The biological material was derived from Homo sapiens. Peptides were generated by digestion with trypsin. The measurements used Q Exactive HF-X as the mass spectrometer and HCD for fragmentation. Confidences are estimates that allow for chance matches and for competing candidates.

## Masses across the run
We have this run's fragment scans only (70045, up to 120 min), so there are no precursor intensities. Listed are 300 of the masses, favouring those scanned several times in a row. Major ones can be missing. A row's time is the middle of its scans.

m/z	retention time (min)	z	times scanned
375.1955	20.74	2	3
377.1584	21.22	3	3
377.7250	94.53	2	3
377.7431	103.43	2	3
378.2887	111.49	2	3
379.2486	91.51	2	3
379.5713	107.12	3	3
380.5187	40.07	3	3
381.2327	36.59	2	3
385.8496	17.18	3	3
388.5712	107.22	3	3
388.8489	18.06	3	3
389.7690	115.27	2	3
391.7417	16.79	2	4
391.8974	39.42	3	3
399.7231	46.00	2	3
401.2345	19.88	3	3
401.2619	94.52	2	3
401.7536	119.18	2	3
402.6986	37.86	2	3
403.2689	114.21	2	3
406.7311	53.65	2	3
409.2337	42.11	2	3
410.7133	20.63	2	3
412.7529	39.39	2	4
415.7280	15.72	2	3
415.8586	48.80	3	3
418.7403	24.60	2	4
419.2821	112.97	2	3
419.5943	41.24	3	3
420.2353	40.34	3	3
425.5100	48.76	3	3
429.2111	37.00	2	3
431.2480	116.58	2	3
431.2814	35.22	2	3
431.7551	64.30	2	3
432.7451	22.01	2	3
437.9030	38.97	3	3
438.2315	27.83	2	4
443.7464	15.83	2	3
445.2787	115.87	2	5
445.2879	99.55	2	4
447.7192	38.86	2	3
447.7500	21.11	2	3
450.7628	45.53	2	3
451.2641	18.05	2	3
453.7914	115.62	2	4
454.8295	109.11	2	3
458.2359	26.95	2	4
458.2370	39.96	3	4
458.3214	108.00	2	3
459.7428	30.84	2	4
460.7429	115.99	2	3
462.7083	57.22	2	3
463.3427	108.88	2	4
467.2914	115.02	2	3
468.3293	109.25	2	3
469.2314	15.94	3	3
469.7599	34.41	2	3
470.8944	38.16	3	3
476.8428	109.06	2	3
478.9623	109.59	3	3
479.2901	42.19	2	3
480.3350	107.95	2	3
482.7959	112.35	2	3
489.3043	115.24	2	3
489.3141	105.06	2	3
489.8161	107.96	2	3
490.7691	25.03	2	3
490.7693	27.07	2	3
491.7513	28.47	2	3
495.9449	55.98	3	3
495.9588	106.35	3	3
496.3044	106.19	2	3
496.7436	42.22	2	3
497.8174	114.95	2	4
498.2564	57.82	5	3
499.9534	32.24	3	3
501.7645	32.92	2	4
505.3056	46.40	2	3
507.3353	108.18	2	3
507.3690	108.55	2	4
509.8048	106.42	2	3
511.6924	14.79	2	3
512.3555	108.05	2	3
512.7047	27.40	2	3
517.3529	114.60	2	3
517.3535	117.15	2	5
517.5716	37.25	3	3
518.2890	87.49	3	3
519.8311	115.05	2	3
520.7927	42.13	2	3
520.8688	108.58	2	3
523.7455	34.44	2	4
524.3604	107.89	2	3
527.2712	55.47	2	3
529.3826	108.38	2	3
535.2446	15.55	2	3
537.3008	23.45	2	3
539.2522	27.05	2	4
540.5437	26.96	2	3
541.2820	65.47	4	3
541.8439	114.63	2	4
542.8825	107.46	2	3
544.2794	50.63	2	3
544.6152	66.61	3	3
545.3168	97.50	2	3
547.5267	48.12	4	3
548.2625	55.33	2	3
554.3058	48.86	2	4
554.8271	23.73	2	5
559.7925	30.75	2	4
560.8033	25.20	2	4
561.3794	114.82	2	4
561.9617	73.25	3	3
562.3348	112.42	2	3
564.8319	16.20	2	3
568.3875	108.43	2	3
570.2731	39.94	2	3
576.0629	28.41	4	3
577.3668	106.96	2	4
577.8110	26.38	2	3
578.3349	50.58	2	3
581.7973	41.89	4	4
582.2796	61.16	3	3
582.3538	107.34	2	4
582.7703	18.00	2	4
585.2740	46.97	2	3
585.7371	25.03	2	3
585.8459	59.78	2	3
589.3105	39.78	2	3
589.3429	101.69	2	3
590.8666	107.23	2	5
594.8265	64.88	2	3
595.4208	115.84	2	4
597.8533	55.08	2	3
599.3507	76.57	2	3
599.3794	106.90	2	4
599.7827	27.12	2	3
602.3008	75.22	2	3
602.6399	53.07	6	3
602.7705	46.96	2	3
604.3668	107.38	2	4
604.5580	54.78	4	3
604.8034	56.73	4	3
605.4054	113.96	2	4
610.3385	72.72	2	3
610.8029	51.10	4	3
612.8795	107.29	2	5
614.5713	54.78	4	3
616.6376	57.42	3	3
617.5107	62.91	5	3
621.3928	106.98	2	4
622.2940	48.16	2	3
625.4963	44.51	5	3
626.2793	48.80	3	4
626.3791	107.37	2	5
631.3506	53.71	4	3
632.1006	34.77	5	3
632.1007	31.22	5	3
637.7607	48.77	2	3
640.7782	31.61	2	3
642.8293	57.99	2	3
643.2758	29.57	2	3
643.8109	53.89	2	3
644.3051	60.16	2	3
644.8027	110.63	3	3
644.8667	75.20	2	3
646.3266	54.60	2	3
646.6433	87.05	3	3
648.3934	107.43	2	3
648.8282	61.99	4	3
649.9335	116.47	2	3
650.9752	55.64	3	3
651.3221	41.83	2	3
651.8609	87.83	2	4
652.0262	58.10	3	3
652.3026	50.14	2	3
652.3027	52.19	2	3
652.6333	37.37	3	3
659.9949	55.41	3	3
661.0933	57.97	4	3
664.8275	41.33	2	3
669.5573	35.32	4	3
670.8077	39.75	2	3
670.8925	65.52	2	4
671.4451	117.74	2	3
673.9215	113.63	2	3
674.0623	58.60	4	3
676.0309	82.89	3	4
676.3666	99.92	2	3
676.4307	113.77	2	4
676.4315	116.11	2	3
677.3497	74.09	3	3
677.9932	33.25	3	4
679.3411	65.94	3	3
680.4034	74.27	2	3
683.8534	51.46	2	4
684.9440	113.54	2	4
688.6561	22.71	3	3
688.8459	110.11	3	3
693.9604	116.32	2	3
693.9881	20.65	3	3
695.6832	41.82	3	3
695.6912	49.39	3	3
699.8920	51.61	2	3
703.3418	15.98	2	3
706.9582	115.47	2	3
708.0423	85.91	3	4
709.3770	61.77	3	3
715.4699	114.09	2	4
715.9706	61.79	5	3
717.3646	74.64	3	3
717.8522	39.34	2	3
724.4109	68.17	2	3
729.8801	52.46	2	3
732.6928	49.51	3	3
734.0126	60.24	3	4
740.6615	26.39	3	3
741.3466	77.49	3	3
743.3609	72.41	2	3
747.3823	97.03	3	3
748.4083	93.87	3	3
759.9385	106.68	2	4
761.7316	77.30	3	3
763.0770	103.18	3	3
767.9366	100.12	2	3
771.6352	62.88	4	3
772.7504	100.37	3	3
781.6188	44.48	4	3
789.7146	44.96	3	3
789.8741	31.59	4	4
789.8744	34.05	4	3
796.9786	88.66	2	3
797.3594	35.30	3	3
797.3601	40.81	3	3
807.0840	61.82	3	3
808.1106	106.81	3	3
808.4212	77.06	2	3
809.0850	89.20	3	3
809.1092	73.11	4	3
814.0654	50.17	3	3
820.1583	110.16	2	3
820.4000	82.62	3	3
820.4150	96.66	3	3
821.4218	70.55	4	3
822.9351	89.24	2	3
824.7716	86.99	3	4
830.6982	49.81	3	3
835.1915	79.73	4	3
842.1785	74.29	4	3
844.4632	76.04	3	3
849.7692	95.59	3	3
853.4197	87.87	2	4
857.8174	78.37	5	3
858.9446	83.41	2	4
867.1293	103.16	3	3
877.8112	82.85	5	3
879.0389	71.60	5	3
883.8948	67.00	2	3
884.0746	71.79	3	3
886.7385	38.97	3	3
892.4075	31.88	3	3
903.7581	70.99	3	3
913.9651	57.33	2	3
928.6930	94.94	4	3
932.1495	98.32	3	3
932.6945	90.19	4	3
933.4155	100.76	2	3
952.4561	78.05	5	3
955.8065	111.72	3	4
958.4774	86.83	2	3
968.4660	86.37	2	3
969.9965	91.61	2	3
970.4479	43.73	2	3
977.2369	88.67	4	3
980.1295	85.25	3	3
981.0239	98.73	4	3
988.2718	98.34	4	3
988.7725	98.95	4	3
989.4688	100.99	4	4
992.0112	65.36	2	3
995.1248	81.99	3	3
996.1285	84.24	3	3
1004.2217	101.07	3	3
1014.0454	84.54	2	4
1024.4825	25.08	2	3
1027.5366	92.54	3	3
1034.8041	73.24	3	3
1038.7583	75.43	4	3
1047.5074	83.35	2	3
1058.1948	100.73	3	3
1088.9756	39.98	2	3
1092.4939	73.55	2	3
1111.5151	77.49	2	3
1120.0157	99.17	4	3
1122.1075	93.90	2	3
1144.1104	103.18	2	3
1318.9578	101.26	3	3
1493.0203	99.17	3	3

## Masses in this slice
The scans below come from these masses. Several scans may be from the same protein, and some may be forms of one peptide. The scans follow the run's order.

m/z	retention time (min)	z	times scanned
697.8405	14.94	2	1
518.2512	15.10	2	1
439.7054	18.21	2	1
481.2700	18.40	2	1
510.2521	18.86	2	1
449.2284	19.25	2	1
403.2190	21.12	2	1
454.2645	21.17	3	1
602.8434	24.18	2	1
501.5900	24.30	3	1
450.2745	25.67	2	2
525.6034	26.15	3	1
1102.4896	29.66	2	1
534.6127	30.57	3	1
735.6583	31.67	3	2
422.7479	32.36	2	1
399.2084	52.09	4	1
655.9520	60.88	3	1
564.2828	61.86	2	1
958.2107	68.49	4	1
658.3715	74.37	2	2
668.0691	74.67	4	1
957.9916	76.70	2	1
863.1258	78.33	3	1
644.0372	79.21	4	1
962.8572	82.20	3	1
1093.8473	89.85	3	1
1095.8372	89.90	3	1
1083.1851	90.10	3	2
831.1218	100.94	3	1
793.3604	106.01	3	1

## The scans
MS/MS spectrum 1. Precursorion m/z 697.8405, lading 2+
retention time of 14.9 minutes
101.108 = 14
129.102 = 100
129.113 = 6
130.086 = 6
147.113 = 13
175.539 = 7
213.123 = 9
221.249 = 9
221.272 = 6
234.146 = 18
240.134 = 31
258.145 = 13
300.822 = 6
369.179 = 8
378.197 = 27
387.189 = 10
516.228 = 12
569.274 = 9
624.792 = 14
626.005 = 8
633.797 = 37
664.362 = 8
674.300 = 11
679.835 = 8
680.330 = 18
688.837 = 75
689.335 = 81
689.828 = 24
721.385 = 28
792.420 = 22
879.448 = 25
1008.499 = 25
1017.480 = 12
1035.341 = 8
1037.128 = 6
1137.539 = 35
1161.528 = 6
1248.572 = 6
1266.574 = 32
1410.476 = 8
Fragment matches: y1 +K 147.11, y2 +S 234.15, y4 +GS 378.20, y7 +GTK 664.36, y8 +G 721.39, y9 +A 792.42, y10 +S 879.45, y11 +E 1008.50, y12 +E 1137.54, y12++ 569.27, y13 +E 1266.57, y13++ 633.80, b2 +KE 258.15, b3 +E 387.19, b4 +E 516.23, b6 +SA 674.30, b10 1017.48, b12 +GS 1161.53, b13 +S 1248.57, b13++ 624.79, y1-H2O 129.10, y1-NH3 130.09, b2-H2O 240.13, b3-H2O 369.18, a1 101.11, parent-H2O++ 688.84, parent-NH3++ 689.34
Ranking:
* KEEESAGGTKGSSK: 99%
From: NEDD8-conjugating enzyme Ubc12 (UBE2M, P61081)

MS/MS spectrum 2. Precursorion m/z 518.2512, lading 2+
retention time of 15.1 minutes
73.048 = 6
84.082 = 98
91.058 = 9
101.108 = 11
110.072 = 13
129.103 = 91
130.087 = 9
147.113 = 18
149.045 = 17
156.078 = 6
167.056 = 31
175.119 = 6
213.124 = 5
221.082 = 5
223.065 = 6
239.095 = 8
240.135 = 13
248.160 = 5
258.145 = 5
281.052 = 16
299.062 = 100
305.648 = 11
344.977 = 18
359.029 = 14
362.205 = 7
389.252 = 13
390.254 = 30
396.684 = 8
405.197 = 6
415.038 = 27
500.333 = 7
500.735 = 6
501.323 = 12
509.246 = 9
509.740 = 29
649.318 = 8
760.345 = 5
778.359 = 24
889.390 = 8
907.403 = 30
Compared with scan 1, this peptide measures about 359.18 Da lighter. Recurring here: that scan's b2 and y1. Moved by the same mass: scan 1's b13 to 889.39 (b9 here), y8 to 362.21 (y4 here), y11 to 649.32 (y7 here), y12 to 778.36 (y8 here), y13 to 907.40 (y9 here).
Fragment matches: y1 +K 147.11, y2 +T 248.16, y4 +GG 362.21, y7 +ESA 649.32, y8 +E 778.36, y9 +E 907.40, b2 +KE 258.15, b9 889.39, y1-H2O 129.10, y1-NH3 130.09, y8-H2O 760.35, b2-H2O 240.14, a1 101.11, parent-H2O++ 509.25, parent-NH3++ 509.74, immonium K-NH3 84.08
Ranking:
* KEEESAGGTK: 99%
From: NEDD8-conjugating enzyme Ubc12 (UBE2M, P61081)

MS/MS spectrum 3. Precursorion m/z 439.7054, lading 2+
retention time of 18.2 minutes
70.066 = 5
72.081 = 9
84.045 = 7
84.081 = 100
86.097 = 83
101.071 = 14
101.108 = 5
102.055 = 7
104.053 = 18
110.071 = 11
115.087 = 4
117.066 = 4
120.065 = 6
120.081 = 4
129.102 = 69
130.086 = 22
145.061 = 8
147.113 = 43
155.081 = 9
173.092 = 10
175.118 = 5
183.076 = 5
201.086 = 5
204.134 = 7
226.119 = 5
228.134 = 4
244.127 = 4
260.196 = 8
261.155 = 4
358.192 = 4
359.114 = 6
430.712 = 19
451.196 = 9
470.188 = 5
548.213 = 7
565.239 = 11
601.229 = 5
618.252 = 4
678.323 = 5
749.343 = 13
Fragment matches: y1 +K 147.11, y2 +N 261.16, y4 +SC 451.20, y5 +N 565.24, y6 +L 678.32, b2 +EA 201.09, b6 618.25, y1-H2O 129.10, y1-NH3 130.09, y2-NH3 244.13, y5-NH3 548.21, b2-H2O 183.08, b6-NH3 601.23, a1 102.06, a2 173.09, immonium E-H2O 84.05, immonium K-NH3 84.08, immonium L/I 86.10, immonium K 101.11
Ranking:
* EALNSCNK: 99%
From: Nucleolin (NCL, P19338)

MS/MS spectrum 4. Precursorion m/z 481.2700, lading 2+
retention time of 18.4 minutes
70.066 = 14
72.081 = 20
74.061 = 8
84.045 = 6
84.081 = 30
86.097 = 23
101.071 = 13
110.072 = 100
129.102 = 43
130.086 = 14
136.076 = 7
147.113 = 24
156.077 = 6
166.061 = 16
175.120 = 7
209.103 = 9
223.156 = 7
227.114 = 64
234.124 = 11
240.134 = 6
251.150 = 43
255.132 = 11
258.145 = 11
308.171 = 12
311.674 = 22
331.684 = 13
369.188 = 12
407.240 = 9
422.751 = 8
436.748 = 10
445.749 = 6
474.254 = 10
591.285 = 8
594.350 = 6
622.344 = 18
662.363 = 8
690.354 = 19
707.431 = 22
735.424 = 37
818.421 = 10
Fragment matches: y2 +HA 227.11, b4++ 255.13, b5 +L 622.34, b5++ 311.67, b6 +I 735.42, b7++ +H 436.75, y2-H2O 209.10, a5 594.35, a6 707.43, immonium Q-NH3 84.05, immonium L/I 86.10, immonium Q 101.07, immonium H 110.07
Ranking:
* RSHQLIHA: 95%
From: Zinc finger CCCH-type antiviral protein 1-like (ZC3HAV1L, Q96H79)

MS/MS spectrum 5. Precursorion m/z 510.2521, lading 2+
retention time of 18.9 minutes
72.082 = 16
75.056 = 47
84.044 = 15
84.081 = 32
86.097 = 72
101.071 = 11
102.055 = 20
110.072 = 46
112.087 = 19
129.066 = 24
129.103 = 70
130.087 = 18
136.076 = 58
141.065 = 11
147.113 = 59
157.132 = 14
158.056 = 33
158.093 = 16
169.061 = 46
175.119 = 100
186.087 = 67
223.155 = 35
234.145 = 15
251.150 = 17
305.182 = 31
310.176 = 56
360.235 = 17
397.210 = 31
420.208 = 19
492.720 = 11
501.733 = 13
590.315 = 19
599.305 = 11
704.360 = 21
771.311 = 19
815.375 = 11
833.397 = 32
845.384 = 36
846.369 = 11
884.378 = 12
Fragment matches: y1 +R 175.12, b5 599.31, b7 +MD 845.38, y1-NH3 158.09, a2 157.13, parent-NH3++ 501.73, immonium E-H2O 84.04, immonium L/I 86.10, immonium E 102.06, immonium R-NH3 112.09
Ranking:
* LAREEMDR: 90%
From: Bifunctional coenzyme A synthase (COASY, Q13057)

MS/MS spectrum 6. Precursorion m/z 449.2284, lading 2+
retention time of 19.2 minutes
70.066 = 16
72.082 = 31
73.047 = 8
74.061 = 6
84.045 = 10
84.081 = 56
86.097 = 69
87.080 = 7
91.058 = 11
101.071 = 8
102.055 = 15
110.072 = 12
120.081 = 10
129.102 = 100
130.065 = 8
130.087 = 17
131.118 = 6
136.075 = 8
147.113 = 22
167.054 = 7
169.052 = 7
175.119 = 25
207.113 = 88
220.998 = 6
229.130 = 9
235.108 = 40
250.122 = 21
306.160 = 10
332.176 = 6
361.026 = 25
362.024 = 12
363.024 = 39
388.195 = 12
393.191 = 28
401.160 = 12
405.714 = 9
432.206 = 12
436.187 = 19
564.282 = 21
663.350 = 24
Fragment matches: y1 +K 147.11, y2 +C 250.12, y4 +GE 436.19, y5 +K 564.28, y6 +V 663.35, y6++ 332.18, y7++ +F 405.71, b2 +SF 235.11, y1-H2O 129.10, y1-NH3 130.09, a2 207.11, immonium V 72.08, immonium E-H2O 84.05, immonium K-NH3 84.08, immonium E 102.06, immonium F 120.08
Ranking:
* SFVKGECK: 99%
From: Zinc finger CCCH-type antiviral protein 1-like (ZC3HAV1L, Q96H79)

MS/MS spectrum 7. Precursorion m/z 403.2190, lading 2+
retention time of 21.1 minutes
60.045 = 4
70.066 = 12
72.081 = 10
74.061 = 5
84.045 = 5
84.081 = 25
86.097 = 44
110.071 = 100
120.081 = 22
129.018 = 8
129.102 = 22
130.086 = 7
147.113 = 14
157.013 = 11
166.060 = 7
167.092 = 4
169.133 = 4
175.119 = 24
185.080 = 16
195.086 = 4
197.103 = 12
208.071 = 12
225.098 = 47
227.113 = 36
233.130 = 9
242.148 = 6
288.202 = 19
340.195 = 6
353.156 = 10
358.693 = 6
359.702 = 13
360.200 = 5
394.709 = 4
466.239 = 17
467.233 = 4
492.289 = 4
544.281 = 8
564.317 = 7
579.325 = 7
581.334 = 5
Against scan 4, the neutral mass is about 156.10 Da lighter. The peaks in common include scan 4's y2. Moved by the same mass, divided by the ion's charge: that scan's b5 to 466.24 (b4 here), b6 to 579.33 (b5 here), b7++ to 358.69 (b6++ here).
Fragment matches: y2 +HA 227.11, y3 +I 340.20, y5 +QL 581.33, y6++ +H 359.70, b2 +SH 225.10, b3 +Q 353.16, b4 +L 466.24, b5 +I 579.33, b6++ +H 358.69, y5-NH3 564.32, a1 60.05, a2 197.10, parent-NH3++ 394.71, internal QL 242.15, internal HQLI 492.29, immonium Q-NH3 84.05, immonium L/I 86.10, immonium H 110.07
Ranking:
* SHQLIHA: 98%
From: Zinc finger CCCH-type antiviral protein 1-like (ZC3HAV1L, Q96H79)

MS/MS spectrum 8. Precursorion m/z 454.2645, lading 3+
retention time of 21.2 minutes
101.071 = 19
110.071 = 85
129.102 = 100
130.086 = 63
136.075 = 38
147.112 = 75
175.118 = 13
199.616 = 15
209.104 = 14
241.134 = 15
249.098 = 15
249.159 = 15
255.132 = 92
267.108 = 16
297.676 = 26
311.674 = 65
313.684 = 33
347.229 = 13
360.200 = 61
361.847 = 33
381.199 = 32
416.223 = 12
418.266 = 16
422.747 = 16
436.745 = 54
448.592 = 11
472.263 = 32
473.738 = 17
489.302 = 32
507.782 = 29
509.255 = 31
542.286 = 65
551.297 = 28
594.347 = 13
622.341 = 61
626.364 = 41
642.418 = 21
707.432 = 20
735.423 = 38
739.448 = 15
Compared with scan 4, this peptide measures about 399.25 Da heavier. Shared peaks include that scan's b4++, b5, b5++, b6 and b7++. Moved by the same mass: that scan's y2 to 626.36 (y6 here).
Fragment matches: y1 +K 147.11, y3 +SL 347.23, y4 +A 418.27, y5 +A 489.30, y6 +H 626.36, y6++ 313.68, y7 +I 739.45, b3 +RSH 381.20, b4 +Q 509.26, b4++ 255.13, b5 +L 622.34, b5++ 311.67, b6 +I 735.42, b7++ +H 436.75, b8++ +A 472.26, b9++ +A 507.78, b10++ +S 551.30, y1-H2O 129.10, y1-NH3 130.09, a5 594.35, a6 707.43, parent-NH3+++ 448.59, internal HA 209.10, immonium Q 101.07, immonium H 110.07
Ranking:
* RSHQLIHAASLK: 99%
From: Zinc finger CCCH-type antiviral protein 1-like (ZC3HAV1L, Q96H79)

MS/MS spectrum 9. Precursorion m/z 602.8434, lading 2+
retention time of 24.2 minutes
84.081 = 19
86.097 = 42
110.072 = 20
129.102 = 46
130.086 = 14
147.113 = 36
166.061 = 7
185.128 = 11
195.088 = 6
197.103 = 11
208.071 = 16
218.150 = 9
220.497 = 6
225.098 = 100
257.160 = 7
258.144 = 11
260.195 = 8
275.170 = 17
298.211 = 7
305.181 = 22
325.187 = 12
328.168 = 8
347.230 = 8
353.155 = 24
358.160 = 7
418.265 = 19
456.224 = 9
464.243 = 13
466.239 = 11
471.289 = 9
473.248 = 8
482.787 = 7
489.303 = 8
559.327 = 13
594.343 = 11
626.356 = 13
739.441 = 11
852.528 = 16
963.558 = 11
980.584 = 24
Relative to scan 8, this peptide measures about 156.10 Da lighter. Shared peaks include scan 8's y1, y3, y4, y5, y6 and y7. Shifted by that mass, divided by the ion's charge: that scan's b3 to 225.10 (b2 here), b4 to 353.16 (b3 here), b5 to 466.24 (b4 here), b10++ to 473.25 (b9++ here).
Fragment matches: y1 +K 147.11, y2 +L 260.20, y3 +S 347.23, y4 +A 418.27, y5 +A 489.30, y6 +H 626.36, y7 +I 739.44, y8 +L 852.53, y9 +Q 980.58, y10++ +H 559.33, b2 +SH 225.10, b3 +Q 353.16, b4 +L 466.24, b9++ 473.25, y1-H2O 129.10, y1-NH3 130.09, y5-H2O 471.29, y9-NH3 963.56, b9-H2O++ 464.24, a2 197.10, immonium K-NH3 84.08, immonium L/I 86.10, immonium H 110.07
Ranking:
* SHQLIHAASLK: 99%
From: Zinc finger CCCH-type antiviral protein 1-like (ZC3HAV1L, Q96H79)

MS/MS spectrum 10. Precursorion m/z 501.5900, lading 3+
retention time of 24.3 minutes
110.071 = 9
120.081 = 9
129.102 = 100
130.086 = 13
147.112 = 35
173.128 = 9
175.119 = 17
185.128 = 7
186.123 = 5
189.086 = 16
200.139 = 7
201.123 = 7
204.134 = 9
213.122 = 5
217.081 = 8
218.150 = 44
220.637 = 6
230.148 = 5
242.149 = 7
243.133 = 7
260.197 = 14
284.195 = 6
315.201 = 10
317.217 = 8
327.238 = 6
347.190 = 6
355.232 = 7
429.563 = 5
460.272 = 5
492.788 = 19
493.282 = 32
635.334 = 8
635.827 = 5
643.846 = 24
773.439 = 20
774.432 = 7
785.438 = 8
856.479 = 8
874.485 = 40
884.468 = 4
Fragment matches: y1 +R 175.12, y10++ 643.85, y10+++ 429.56, b2 +SE 217.08, y10-NH3++ 635.33, a2 189.09
Ranking:
* SEGELLERERER: 60%
* none of these: 40%
From: SH3 and PX domain-containing protein 2B (SH3PXD2B, A1X283), if the peptide is right
Probably mixed in: KTEALLEAK, charge 2, m/z 501.80; its peaks: y1 147.11, y2 218.15, b2 230.15, y3 347.19, y7 773.44, b7 785.44, b8 856.48, y8 874.49

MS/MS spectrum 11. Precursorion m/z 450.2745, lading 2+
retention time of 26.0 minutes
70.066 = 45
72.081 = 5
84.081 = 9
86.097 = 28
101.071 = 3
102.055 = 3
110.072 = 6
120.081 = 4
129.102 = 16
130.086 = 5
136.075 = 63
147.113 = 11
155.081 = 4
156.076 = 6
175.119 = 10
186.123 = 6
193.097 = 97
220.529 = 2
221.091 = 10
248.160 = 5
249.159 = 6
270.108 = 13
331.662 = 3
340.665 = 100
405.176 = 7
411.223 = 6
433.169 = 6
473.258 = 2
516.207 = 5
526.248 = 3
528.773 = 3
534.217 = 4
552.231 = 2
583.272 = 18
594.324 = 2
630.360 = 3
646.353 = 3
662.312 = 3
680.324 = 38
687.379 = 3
Fragment matches: y1 +R 175.12, y5 630.36, immonium V 72.08, immonium L/I 86.10, immonium Q 101.07
Ranking:
* LRDVLQR: 90%
From: Zinc finger CCCH-type antiviral protein 1-like (ZC3HAV1L, Q96H79)

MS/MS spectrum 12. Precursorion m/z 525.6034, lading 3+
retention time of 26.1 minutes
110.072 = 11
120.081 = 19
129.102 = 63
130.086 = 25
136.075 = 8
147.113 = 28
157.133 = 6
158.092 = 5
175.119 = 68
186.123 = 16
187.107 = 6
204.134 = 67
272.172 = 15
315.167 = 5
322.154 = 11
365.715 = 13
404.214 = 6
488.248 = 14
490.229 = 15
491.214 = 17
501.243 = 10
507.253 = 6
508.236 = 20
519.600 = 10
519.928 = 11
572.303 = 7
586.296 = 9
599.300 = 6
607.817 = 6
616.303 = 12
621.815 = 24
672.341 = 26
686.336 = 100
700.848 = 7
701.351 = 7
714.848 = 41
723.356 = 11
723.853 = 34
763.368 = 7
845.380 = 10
Fragment matches: y1 +K 147.11, y2 +G 204.13, y4 +AE 404.21, y7++ +RAV 365.72, b7 845.38, b8++ +R 501.24, b10++ +AV 586.30, b11++ +A 621.82, b12++ +E 686.34, b13++ +G 714.85, y1-H2O 129.10, y1-NH3 130.09, y2-H2O 186.12, y2-NH3 187.11, y3-H2O 315.17, a2 157.13, parent-H2O+++ 519.60, parent-NH3+++ 519.93
Ranking:
* LAREEMDRAVAEGK: 90%
From: Bifunctional coenzyme A synthase (COASY, Q13057)

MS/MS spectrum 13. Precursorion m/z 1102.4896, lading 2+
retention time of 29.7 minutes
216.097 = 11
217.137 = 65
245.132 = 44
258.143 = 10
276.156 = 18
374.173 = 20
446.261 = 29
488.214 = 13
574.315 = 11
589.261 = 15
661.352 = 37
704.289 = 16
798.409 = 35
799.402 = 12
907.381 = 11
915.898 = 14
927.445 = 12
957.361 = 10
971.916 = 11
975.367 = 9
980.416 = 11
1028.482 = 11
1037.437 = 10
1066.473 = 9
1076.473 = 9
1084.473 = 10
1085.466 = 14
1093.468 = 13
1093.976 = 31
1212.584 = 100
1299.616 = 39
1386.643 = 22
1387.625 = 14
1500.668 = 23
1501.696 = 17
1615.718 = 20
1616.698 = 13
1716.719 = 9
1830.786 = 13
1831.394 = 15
Fragment matches: y2 +EK 276.16, y4 +GL 446.26, y5 +Q 574.32, y6 +S 661.35, y7 +H 798.41, y8 +E 927.45, y9 +T 1028.48, y11 +PS 1212.58, y12 +S 1299.62, y13 +S 1386.64, y14 +N 1500.67, y15 +D 1615.72, y17 +NT 1830.79, y17++ 915.90, y18++ +E 980.42, b2 +ML 245.13, b3 +E 374.17, b4 +N 488.21, b5 +T 589.26, b6 +D 704.29, y2-H2O 258.14, y17-NH3++ 907.38, y18-NH3++ 971.92, b9-NH3 975.37, a2 217.14, parent-H2O++ 1093.47, parent-NH3++ 1093.98, internal NT 216.10
Ranking:
* MLENTDNSSPSTEHSQGLEK: 99%
From: Zinc finger CCCH-type antiviral protein 1-like (ZC3HAV1L, Q96H79)

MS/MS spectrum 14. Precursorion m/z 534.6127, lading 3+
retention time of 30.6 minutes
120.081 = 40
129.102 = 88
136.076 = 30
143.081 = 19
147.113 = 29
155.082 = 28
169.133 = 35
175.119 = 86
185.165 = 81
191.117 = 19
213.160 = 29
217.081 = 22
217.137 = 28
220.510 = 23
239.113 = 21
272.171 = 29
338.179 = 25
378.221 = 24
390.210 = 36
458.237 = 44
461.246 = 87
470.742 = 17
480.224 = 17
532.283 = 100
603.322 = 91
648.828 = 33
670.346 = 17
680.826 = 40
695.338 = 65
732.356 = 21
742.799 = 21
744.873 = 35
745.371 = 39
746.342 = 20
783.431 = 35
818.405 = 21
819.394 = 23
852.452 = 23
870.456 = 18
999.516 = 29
Fragment matches: y1 +R 175.12, y3 +QS 390.21, y4 +A 461.25, y5 +A 532.28, y6 +A 603.32, y7 +E 732.36, y8 +S 819.39, y13++ 695.34, y14++ +V 744.87, b2 +IV 213.16, b6 670.35, b7 +L 783.43, b8 +S 870.46, b9 +E 999.52, y9-NH3++ 458.24, b8-H2O 852.45, a2 185.17, internal AA 143.08, internal SE 217.08, y14++ iso1 745.37
Ranking:
* IVERDGLSEAAAQSR: 99%
From: Bifunctional coenzyme A synthase (COASY, Q13057)

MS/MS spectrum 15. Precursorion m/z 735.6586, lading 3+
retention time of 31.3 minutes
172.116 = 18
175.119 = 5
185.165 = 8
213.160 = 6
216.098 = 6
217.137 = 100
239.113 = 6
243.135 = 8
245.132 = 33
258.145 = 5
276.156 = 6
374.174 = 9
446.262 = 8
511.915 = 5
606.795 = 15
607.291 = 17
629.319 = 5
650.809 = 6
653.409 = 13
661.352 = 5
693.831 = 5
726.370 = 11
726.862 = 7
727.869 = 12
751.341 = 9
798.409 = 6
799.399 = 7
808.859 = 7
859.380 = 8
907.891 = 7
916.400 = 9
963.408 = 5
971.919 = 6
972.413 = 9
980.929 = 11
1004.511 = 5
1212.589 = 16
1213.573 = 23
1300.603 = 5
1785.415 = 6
Fragment matches: y2 +EK 276.16, y4 +GL 446.26, y6 +SQ 661.35, y7 +H 798.41, y11 1212.59, y11++ 606.80, y13++ +SS 693.83, y14++ +N(+0.98) 751.34, y15++ +D 808.86, y16++ +T 859.38, y17++ +N 916.40, y18++ +E 980.93, b2 +ML 245.13, b3 +E 374.17, y2-H2O 258.15, y17-NH3++ 907.89, y18-H2O++ 971.92, y18-NH3++ 972.41, a2 217.14, internal NT 216.10, internal LE 243.14, y11++ iso1 607.29
Ranking:
* MLENTDN(+0.98)SSPSTEHSQGLEK: 45%
* MLENTDNSSPSTEHSQ(+0.98)GLEK: 15%
* none of these: 40%
The site of the modification is ambiguous.
From: Zinc finger CCCH-type antiviral protein 1-like (ZC3HAV1L, Q96H79), if the peptide is right

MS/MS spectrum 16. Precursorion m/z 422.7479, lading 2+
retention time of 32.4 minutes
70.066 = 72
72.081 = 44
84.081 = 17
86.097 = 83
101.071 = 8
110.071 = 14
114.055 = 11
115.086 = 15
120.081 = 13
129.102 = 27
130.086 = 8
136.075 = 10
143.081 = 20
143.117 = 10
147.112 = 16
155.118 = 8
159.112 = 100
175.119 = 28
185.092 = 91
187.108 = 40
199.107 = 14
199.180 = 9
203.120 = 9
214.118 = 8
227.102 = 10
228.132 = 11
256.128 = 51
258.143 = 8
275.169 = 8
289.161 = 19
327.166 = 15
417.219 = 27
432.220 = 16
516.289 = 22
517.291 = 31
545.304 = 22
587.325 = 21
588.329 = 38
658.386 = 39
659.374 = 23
Fragment matches: y1 +R 175.12, y3 +QE 432.22, y4 +L 545.30, y5 +L 658.39, b2 +SV 187.11, a2 159.11, immonium V 72.08, immonium L/I 86.10, immonium Q 101.07
Ranking:
* SVLLQER: 98%
From: Signal recognition particle receptor subunit alpha (SRPRA, P08240) (or a close relative)

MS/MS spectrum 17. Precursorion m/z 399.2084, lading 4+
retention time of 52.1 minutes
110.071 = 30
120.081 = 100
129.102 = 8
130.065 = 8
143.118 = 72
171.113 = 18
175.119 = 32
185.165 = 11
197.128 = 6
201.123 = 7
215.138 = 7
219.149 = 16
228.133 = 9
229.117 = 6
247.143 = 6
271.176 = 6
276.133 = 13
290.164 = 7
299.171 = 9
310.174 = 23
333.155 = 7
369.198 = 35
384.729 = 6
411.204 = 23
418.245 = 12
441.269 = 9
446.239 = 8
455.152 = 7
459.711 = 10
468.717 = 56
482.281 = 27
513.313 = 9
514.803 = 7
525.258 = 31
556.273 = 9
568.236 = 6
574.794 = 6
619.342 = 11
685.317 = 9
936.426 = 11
Fragment matches: y1 +R 175.12, y3 +GH 369.20, y4 +L 482.28, y5 +H 619.34, y5++ 310.17, y7++ +SD 411.20, y8 +D 936.43, y8++ 468.72, y9++ +I 525.26, y10++ +V 574.79, b2 +GL 171.11, b3 +G 228.13, b4 +A 299.17, b5 +F 446.24, y8-H2O++ 459.71, a2 143.12, a4 271.18, a5 418.25, internal ID-CO 201.12, internal FV-CO 219.15, internal ID 229.12, internal FV 247.14, internal GAF 276.13, internal DSDH 455.15, immonium H 110.07, immonium F 120.08
Ranking:
* GLGAFVIDSDHLGHR: 99%
From: Bifunctional coenzyme A synthase (COASY, Q13057)

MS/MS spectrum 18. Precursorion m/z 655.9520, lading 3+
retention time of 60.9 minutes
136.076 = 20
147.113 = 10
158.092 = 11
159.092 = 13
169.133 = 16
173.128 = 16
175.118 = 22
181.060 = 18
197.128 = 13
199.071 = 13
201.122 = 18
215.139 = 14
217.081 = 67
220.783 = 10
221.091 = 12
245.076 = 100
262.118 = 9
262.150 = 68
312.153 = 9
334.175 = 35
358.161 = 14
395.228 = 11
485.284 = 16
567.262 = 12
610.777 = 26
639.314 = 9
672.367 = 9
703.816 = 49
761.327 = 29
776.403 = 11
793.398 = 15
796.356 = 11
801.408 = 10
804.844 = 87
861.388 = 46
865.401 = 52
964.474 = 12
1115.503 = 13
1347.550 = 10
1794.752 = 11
Fragment matches: y1 +R 175.12, y2 +S 262.15, y10++ 567.26, y11++ +S 610.78, y12++ +W 703.82, y13++ +D 761.33, y14++ +S 804.84, y15++ +L 861.39, b2 +DE 245.08, b3 +L 358.16, y1-NH3 158.09, y10-H2O 1115.50, a2 217.08, internal LS-CO 173.13, internal LS 201.12, immonium W 159.09
Ranking:
* DELSDWSLAGEDDRDSR: 99%
From: RNA-binding protein FXR1 (FXR1, P51114)

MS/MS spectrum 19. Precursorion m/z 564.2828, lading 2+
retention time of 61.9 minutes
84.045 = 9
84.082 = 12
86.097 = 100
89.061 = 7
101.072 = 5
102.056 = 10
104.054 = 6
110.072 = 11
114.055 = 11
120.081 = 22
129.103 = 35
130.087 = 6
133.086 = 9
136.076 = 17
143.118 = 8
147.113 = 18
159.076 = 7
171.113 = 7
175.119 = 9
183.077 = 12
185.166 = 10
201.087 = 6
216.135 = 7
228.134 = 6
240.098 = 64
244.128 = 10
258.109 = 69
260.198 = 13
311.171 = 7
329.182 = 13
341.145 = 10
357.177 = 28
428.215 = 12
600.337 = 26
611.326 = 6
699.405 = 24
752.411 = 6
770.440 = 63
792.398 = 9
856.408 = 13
Fragment matches: y1 +K 147.11, y2 +L 260.20, y5 +FGM(+15.99) 611.33, y8 +GGM 856.41, b2 +GT 159.08, b4 +LG 329.18, y1-H2O 129.10, y1-NH3 130.09, b4-H2O 311.17, internal LGG 228.13, immonium K-NH3 84.08, immonium L/I 86.10, immonium M 104.05, immonium F 120.08
Ranking:
* GTLGGMFGM(+15.99)LK: 90%
* GTLGGM(+15.99)FGMLK: 10%
The site of the modification is ambiguous.
From: Signal recognition particle receptor subunit alpha (SRPRA, P08240)

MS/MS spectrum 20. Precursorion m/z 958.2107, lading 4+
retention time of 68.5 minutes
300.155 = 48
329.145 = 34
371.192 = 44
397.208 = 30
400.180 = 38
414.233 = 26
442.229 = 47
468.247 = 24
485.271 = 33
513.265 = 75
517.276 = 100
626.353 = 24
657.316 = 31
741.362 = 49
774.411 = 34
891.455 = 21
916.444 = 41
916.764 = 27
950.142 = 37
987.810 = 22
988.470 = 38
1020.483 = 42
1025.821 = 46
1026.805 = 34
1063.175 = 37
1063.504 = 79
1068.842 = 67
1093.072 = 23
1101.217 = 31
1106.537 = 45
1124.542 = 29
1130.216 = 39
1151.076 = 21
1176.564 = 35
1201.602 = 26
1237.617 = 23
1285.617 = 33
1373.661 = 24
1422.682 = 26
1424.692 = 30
Fragment matches: y4 517.28, y7 +SGL 774.41, y9 +MD 1020.48, y11 +GV 1176.56, y12++ +H 657.32, y14++ +AP 741.36, y22++ 1151.08, y23++ +T 1201.60, y27++ 1373.66, y29+++ +NT 987.81, y30+++ +N 1025.82, y31+++ +E 1068.84, y32+++ +L 1106.54, y33+++ +A 1130.22, b3 +LGE 300.16, b4 +A 371.19, b5 +A 442.23, b6 +A 513.27, b7 +L 626.35, b12-NH3 1124.54, a5 414.23, a6 485.27, internal GEAA 329.15, internal LPDA 397.21
Ranking:
* LGEAAALENNTGSEATGPSRPLPDAPHGVMDSGLPWSK: 90%
From: SH3 and PX domain-containing protein 2B (SH3PXD2B, A1X283)

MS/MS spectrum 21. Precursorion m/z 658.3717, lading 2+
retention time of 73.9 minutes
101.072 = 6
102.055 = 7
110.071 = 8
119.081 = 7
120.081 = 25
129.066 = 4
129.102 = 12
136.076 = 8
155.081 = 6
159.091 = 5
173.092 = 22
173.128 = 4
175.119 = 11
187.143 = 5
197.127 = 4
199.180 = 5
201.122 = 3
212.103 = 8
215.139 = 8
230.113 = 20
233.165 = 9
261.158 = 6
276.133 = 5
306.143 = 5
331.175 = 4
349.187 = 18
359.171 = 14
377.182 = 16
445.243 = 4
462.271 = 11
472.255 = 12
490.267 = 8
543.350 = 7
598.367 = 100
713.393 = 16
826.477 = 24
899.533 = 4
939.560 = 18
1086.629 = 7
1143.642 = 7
Fragment matches: -
Ranking: no confident match

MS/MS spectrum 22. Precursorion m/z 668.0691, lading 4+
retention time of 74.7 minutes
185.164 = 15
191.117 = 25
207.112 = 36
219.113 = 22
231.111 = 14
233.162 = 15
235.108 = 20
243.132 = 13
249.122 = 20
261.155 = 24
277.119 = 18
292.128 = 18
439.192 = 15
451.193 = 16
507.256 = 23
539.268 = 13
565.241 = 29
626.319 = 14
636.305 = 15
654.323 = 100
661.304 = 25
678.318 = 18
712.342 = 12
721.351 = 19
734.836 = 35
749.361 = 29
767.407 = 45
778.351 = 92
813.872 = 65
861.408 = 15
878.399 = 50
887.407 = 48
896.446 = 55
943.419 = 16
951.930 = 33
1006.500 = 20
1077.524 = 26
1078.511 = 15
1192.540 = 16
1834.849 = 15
Compared with scan 3, this peptide measures about 1790.85 Da heavier. Shared peaks include that scan's y2, y4, y5 and y6.
Fragment matches: y2 +NK 261.16, y4 +SC 451.19, y5 +N 565.24, y6 +L 678.32, y7 +A 749.36, y8 +E 878.40, y9 +K 1006.50, y10 +A 1077.52, y10++ 539.27, y12++ +ED 661.30, y13++ +F 734.84, y14++ +S 778.35, y15++ +A 813.87, y16++ +F 887.41, y17++ +E 951.93, y23+++ 861.41, b5 507.26, b6 +F 654.32, b7 +I 767.41, b8 +E 896.45, y17-NH3++ 943.42, b6-H2O 636.31, internal AF-CO 191.12, internal YA-CO 207.11, internal AF 219.11, internal YA 235.11, internal IE 243.13, internal EF-CO 249.12, internal EF 277.12, internal GYA 292.13, internal GYAF 439.19
Ranking:
* SKGYAFIEFASFEDAKEALNSCNK: 99%
From: Nucleolin (NCL, P19338)

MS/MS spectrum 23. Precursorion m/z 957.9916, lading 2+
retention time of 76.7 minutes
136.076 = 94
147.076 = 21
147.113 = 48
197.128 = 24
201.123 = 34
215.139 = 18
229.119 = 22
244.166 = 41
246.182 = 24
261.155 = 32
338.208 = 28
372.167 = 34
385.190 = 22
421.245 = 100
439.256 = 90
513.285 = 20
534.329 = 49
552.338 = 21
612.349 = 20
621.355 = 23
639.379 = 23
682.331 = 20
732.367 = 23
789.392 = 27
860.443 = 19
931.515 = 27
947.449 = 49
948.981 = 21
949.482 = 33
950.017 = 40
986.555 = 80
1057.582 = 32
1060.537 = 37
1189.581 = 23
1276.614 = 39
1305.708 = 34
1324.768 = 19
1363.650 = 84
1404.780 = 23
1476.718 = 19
Fragment matches: y1 +K 147.11, y2 +N 261.16, y6 732.37, y8 +SQ 947.45, y9 +L 1060.54, y10 +E 1189.58, y11 +S 1276.61, y12 +S 1363.65, y12++ 682.33, y13 +L 1476.72, y14++ +T 789.39, b3 +(-17.03)-QLL 338.21, b4 +T 439.26, b5 +L 552.34, b6 +S 639.38, b4-H2O 421.25, b5-H2O 534.33, b6-H2O 621.36, a2 197.13, parent-H2O++ 948.98, parent-NH3++ 949.48, internal LS 201.12, internal LT 215.14
Ranking:
* (-17.03)-QLLTLSSELSQARDENK: 99%
From: Ezrin (EZR, P15311)

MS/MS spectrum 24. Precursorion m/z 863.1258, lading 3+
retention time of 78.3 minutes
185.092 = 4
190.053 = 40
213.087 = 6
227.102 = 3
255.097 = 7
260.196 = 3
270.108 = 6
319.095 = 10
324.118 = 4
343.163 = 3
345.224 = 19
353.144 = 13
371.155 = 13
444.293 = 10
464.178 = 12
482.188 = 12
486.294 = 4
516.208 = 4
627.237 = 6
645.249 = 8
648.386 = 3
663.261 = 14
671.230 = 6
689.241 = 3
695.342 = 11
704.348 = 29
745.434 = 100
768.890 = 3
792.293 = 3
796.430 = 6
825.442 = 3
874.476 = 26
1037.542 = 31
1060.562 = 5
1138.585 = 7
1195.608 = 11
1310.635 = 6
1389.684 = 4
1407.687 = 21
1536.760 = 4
Fragment matches: y2 +IK 260.20, y4 +PE 486.29, y16++ 825.44, y20++ 1060.56, y23+++ +PGI 796.43
Ranking:
* (+42.01)-ASPGIEVELLGKGHSDLGEVAPEIK: 60%
* none of these: 40%
From: Up-regulator of cell proliferation (URGCP, Q8TCY9), if the peptide is right

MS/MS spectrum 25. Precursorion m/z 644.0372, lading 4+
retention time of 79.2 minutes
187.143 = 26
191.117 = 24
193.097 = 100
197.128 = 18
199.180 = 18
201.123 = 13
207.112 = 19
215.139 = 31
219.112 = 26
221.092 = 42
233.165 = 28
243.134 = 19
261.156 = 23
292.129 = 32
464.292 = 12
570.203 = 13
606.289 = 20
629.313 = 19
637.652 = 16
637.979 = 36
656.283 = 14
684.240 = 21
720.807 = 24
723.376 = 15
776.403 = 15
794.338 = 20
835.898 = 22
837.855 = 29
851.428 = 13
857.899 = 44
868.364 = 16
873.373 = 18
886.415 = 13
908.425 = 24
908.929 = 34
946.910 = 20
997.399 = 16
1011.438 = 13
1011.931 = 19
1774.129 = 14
Fragment matches: y2 +NK 261.16, y4 +SC(+119.00) 570.20, y5 +N 684.24, y7 +AL 868.36, y8 +E 997.40, y11++ +DAK 656.28, y12++ +E 720.81, y13++ +F 794.34, y14++ +S 837.86, y15++ +A 873.37, y16++ +F 946.91, y17++ +E 1011.44, b2 +GY 221.09, b3 +A 292.13, a2 193.10, internal AF-CO 191.12, internal IE-CO 215.14, internal AF 219.11, internal IE 243.13, y17++ iso1 1011.93
Ranking:
* GYAFIEFASFEDAKEALNSC(+119.00)NK: 85%
* none of these: 15%
From: Nucleolin (NCL, P19338)

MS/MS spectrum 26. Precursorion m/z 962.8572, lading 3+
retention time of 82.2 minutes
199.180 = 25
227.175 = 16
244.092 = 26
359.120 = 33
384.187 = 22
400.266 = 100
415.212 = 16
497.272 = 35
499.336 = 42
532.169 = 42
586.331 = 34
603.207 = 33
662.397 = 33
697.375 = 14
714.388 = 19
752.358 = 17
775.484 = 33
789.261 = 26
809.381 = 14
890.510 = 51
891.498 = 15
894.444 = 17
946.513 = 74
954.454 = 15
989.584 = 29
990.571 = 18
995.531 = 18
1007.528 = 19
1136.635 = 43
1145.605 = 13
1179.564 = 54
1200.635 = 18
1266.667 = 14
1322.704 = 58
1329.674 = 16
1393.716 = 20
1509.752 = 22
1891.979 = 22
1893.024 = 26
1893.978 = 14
Fragment matches: y3 +HMK 415.21, y7 894.44, y8 +I 1007.53, y16 1891.98, y16++ 946.51, y22++ 1266.67, b2 +LL 227.18, y21-NH3++ 1200.64, a2 199.18
Ranking:
* LLQDQGLNIPSVVNFQIISTYKHMK: 90%
From: Zinc finger CCCH-type antiviral protein 1-like (ZC3HAV1L, Q96H79)

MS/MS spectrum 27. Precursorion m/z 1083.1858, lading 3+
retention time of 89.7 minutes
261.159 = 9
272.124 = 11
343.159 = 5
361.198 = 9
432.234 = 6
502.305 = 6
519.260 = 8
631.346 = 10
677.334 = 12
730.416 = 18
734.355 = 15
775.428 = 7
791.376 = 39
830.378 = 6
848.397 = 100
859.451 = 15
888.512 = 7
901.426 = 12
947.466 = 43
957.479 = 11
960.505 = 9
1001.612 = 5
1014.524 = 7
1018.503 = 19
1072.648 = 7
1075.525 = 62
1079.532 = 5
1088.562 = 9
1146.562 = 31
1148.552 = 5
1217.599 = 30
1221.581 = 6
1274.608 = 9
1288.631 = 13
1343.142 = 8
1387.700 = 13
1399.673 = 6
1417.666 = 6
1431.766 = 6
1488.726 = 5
Fragment matches: y2 +WR 361.20, y3 +A 432.23, y4 +S 519.26, y6 +GT 677.33, y7 +G 734.36, y8 +G 791.38, y9 +G 848.40, y10 +V 947.47, y11 +A 1018.50, y12 +G 1075.53, y13 +A 1146.56, y15 +AA 1288.63, y16 +E 1417.67, y17 +A 1488.73, b2 +FL 261.16, b4 +LQ 502.31, b5 +E 631.35, b6 +V 730.42, b7 +E 859.45, b8 +T 960.51, b9 +Q 1088.56, b10 +E 1217.60, b11 +G 1274.61, b12 +L 1387.70, y9-H2O 830.38, y16-H2O 1399.67, internal AEA 272.12, internal GLGD 343.16
Ranking:
* FLLQEVETQEGLGDAEAEAAAGAVGGGGTSAWR: 99%
From: Zinc finger CCCH-type antiviral protein 1-like (ZC3HAV1L, Q96H79)

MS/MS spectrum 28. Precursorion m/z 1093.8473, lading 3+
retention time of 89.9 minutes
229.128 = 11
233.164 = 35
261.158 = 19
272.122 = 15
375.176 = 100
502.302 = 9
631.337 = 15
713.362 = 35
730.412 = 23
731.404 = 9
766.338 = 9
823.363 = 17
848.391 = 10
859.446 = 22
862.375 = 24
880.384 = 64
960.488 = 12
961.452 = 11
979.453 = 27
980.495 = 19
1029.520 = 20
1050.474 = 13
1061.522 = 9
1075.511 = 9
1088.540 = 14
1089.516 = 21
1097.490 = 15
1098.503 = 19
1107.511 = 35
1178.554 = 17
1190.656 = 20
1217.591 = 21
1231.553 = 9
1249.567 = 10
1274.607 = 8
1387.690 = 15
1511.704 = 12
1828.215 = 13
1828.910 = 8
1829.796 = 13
Relative to scan 27, the neutral mass is about 31.98 Da heavier. Recurring here: scan 27's b5, b6, b7, b8, b9, b10, b11 and b12. Shifted by that mass: that scan's y7 to 766.34, y8 to 823.36, y9 to 880.38, y10 to 979.45, y11 to 1050.47.
Fragment matches: y7 766.34, y8 +G 823.36, y9 +G 880.38, y10 +V 979.45, y11 +A 1050.47, y12 +G 1107.51, y13 +A 1178.55, y14 +A 1249.57, b2 +FL 261.16, b4 +LQ 502.30, b5 +E 631.34, b6 +V 730.41, b7 +E 859.45, b8 +T 960.49, b9 +Q 1088.54, b10 +E 1217.59, b11 +G 1274.61, b12 +L 1387.69, y2-H2O 375.18, y9-H2O 862.38, y10-H2O 961.45, y12-H2O 1089.52, y14-H2O 1231.55, a2 233.16, internal AEA 272.12
Ranking:
* FLLQEVETQEGLGDAEAEAAAGAVGGGGTSAW(+31.99)R: 80%
* none of these: 20%
From: Zinc finger CCCH-type antiviral protein 1-like (ZC3HAV1L, Q96H79), if the peptide is right

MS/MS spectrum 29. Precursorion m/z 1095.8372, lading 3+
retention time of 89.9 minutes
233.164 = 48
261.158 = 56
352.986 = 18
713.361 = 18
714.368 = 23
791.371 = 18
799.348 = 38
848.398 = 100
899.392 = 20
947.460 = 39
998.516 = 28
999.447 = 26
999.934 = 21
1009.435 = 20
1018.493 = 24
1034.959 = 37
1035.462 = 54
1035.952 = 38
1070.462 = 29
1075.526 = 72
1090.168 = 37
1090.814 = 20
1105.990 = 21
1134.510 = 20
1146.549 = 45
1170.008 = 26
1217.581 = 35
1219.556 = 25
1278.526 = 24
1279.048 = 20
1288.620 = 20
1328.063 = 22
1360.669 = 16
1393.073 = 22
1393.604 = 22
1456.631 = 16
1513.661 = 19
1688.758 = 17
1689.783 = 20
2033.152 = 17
Fragment matches: y8 791.37, y9 +G 848.40, y10 +V 947.46, y11 +A 1018.49, y12 +G 1075.53, y13 +A 1146.55, y15 +AA 1288.62, y19 1688.76, y23++ 1034.96, y27++ 1278.53, y28++ +V 1328.06, y30++ +QE 1456.63, b2 +FL 261.16, b10 1217.58, a2 233.16, parent-NH3+++ 1090.17, y23++ iso1 1035.46
Ranking:
* FLLQEVETQEGLGDAEAEAAAGAVGGGGTSAWR with a calcium ion in place of two protons (+37.947 Da); the site is not settled: 40%
* none of these: 60%
From: Zinc finger CCCH-type antiviral protein 1-like (ZC3HAV1L, Q96H79), if the peptide is right

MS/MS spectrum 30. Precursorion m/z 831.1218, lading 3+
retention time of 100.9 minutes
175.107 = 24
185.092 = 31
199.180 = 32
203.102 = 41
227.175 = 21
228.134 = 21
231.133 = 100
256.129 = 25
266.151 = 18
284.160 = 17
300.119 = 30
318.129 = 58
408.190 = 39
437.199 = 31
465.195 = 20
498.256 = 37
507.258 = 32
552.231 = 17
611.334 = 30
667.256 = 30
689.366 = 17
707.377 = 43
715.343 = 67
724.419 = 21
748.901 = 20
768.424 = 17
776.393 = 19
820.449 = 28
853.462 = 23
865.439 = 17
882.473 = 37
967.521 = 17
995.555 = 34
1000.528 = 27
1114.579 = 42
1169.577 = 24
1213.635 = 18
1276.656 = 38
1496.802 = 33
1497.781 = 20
Relative to scan 26, the neutral mass is about 395.21 Da lighter. The peaks in common include that scan's b2. Moved by the same mass, divided by the ion's charge: scan 26's y16 to 1496.80 (y13 here), y16++ to 748.90 (y13++ here).
Fragment matches: y4 498.26, y5 +I 611.33, y6 +I 724.42, y7 +Q(+0.98) 853.46, y8 +F 1000.53, y9 +N 1114.58, y10 +V 1213.64, y13 +PSV 1496.80, y13++ 748.90, b2 +LL 227.18, b7 768.42, b8 +N 882.47, b9 +I 995.56, b8-NH3 865.44, a2 199.18, internal PSV-H2O 266.15, internal PSV 284.16
Ranking:
* LLQDQGLNIPSVVNFQ(+0.98)IISTYK: 99%
From: Zinc finger CCCH-type antiviral protein 1-like (ZC3HAV1L, Q96H79)

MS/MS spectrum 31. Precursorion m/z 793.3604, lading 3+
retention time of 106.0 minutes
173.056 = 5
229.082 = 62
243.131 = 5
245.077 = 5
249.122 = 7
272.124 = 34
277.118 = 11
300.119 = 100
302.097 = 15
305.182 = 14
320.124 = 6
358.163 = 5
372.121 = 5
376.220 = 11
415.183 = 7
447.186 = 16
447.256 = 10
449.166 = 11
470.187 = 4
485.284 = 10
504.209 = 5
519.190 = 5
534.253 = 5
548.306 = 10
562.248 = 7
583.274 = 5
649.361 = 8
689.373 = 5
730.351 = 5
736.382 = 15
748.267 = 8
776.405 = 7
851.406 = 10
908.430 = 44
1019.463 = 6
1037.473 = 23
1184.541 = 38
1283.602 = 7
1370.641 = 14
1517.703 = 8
Fragment matches: y3 +GTK 305.18, y4 +A 376.22, y5 +A 447.26, y6 +T 548.31, y8 +ST 736.38, y9 +D 851.41, y10 +G 908.43, y11 +E 1037.47, y12 +F 1184.54, y13 +V 1283.60, y14 +S 1370.64, y15 +F 1517.70, b2 +(+42.01)-AD 229.08, b3 +A 300.12, b4 +F 447.19, b5 +G 504.21, y11-H2O 1019.46, a3 272.12, internal GD 173.06, internal EL 243.13, internal DE 245.08, internal FE-CO 249.12, internal FE 277.12, internal GDE 302.10, internal FGD 320.12, internal DEL 358.16, internal GDEL 415.18, internal FGDE 449.17
Ranking:
* (+42.01)-ADAFGDELFSVFEGDSTTAAGTK: 99%
From: Exosome RNA helicase MTR4 (MTREX, P42285)

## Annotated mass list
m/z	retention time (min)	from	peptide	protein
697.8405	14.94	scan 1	KEEESAGGTKGSSK	UBE2M
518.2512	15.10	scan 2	KEEESAGGTK	UBE2M
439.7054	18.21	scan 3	EALNSCNK	NCL
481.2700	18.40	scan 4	RSHQLIHA	ZC3HAV1L
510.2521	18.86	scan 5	LAREEMDR	COASY
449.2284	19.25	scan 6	SFVKGECK	ZC3HAV1L
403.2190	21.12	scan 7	SHQLIHA	ZC3HAV1L
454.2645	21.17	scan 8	RSHQLIHAASLK	ZC3HAV1L
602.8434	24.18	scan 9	SHQLIHAASLK	ZC3HAV1L
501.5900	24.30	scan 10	SEGELLERERER (uncertain)	SH3PXD2B, if the peptide is right
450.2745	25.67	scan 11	LRDVLQR	ZC3HAV1L
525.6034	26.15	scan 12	LAREEMDRAVAEGK	COASY
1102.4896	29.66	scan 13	MLENTDNSSPSTEHSQGLEK	ZC3HAV1L
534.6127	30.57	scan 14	IVERDGLSEAAAQSR	COASY
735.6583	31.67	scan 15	MLENTDN(+0.98)SSPSTEHSQGLEK (only a guess)	ZC3HAV1L, if the peptide is right
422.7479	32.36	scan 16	SVLLQER	SRPRA (or a close relative)
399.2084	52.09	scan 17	GLGAFVIDSDHLGHR	COASY
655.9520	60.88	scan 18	DELSDWSLAGEDDRDSR	FXR1
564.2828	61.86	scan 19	GTLGGMFGM(+15.99)LK (site uncertain)	SRPRA
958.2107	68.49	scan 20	LGEAAALENNTGSEATGPSRPLPDAPHGVMDSGLPWSK	SH3PXD2B
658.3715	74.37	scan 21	unknown	-
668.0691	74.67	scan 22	SKGYAFIEFASFEDAKEALNSCNK	NCL
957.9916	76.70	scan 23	(-17.03)-QLLTLSSELSQARDENK	EZR
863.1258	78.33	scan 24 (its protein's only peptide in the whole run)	(+42.01)-ASPGIEVELLGKGHSDLGEVAPEIK (uncertain)	URGCP, if the peptide is right (rests on one peptide)
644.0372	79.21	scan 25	GYAFIEFASFEDAKEALNSC(+119.00)NK	NCL
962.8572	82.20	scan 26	LLQDQGLNIPSVVNFQIISTYKHMK	ZC3HAV1L
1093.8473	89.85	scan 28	FLLQEVETQEGLGDAEAEAAAGAVGGGGTSAW(+31.99)R (uncertain)	ZC3HAV1L, if the peptide is right
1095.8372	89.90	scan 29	FLLQEVETQEGLGDAEAEAAAGAVGGGGTSAWR + a calcium ion in place of two protons (+37.947 Da) (site open) (only a guess)	ZC3HAV1L, if the peptide is right
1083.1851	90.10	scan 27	FLLQEVETQEGLGDAEAEAAAGAVGGGGTSAWR	ZC3HAV1L
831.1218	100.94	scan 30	LLQDQGLNIPSVVNFQ(+0.98)IISTYK	ZC3HAV1L
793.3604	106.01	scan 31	(+42.01)-ADAFGDELFSVFEGDSTTAAGTK	MTREX

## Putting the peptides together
- Scans 1 and 2: 2 peptides of NEDD8-conjugating enzyme Ubc12 (UBE2M, P61081). These scans cover residues 12-25 of its 183 residues.
- Scans 3, 22 and 25: 3 peptides of Nucleolin (NCL, P19338). These scans cover residues 522-545 of its 710 residues.
- Scans 4, 6, 7, 8, 9, 11, 13, 26, 27 and 30: 10 peptides of Zinc finger CCCH-type antiviral protein 1-like (ZC3HAV1L, Q96H79). These scans cover residues 37-43, 49-81, 196-203, 209-245 and 249-268 of its 300 residues. Scans 15, 28 and 29 may belong here too.
- Scans 5, 12, 14 and 17: 4 peptides of Bifunctional coenzyme A synthase (COASY, Q13057). These scans cover residues 380-394, 451-464 and 500-514 of its 564 residues.
- Scans 16 and 19: 2 peptides of Signal recognition particle receptor subunit alpha (SRPRA, P08240). These scans cover residues 35-41 and 315-325 of its 638 residues. 1 of the peptides could also come from a close relative.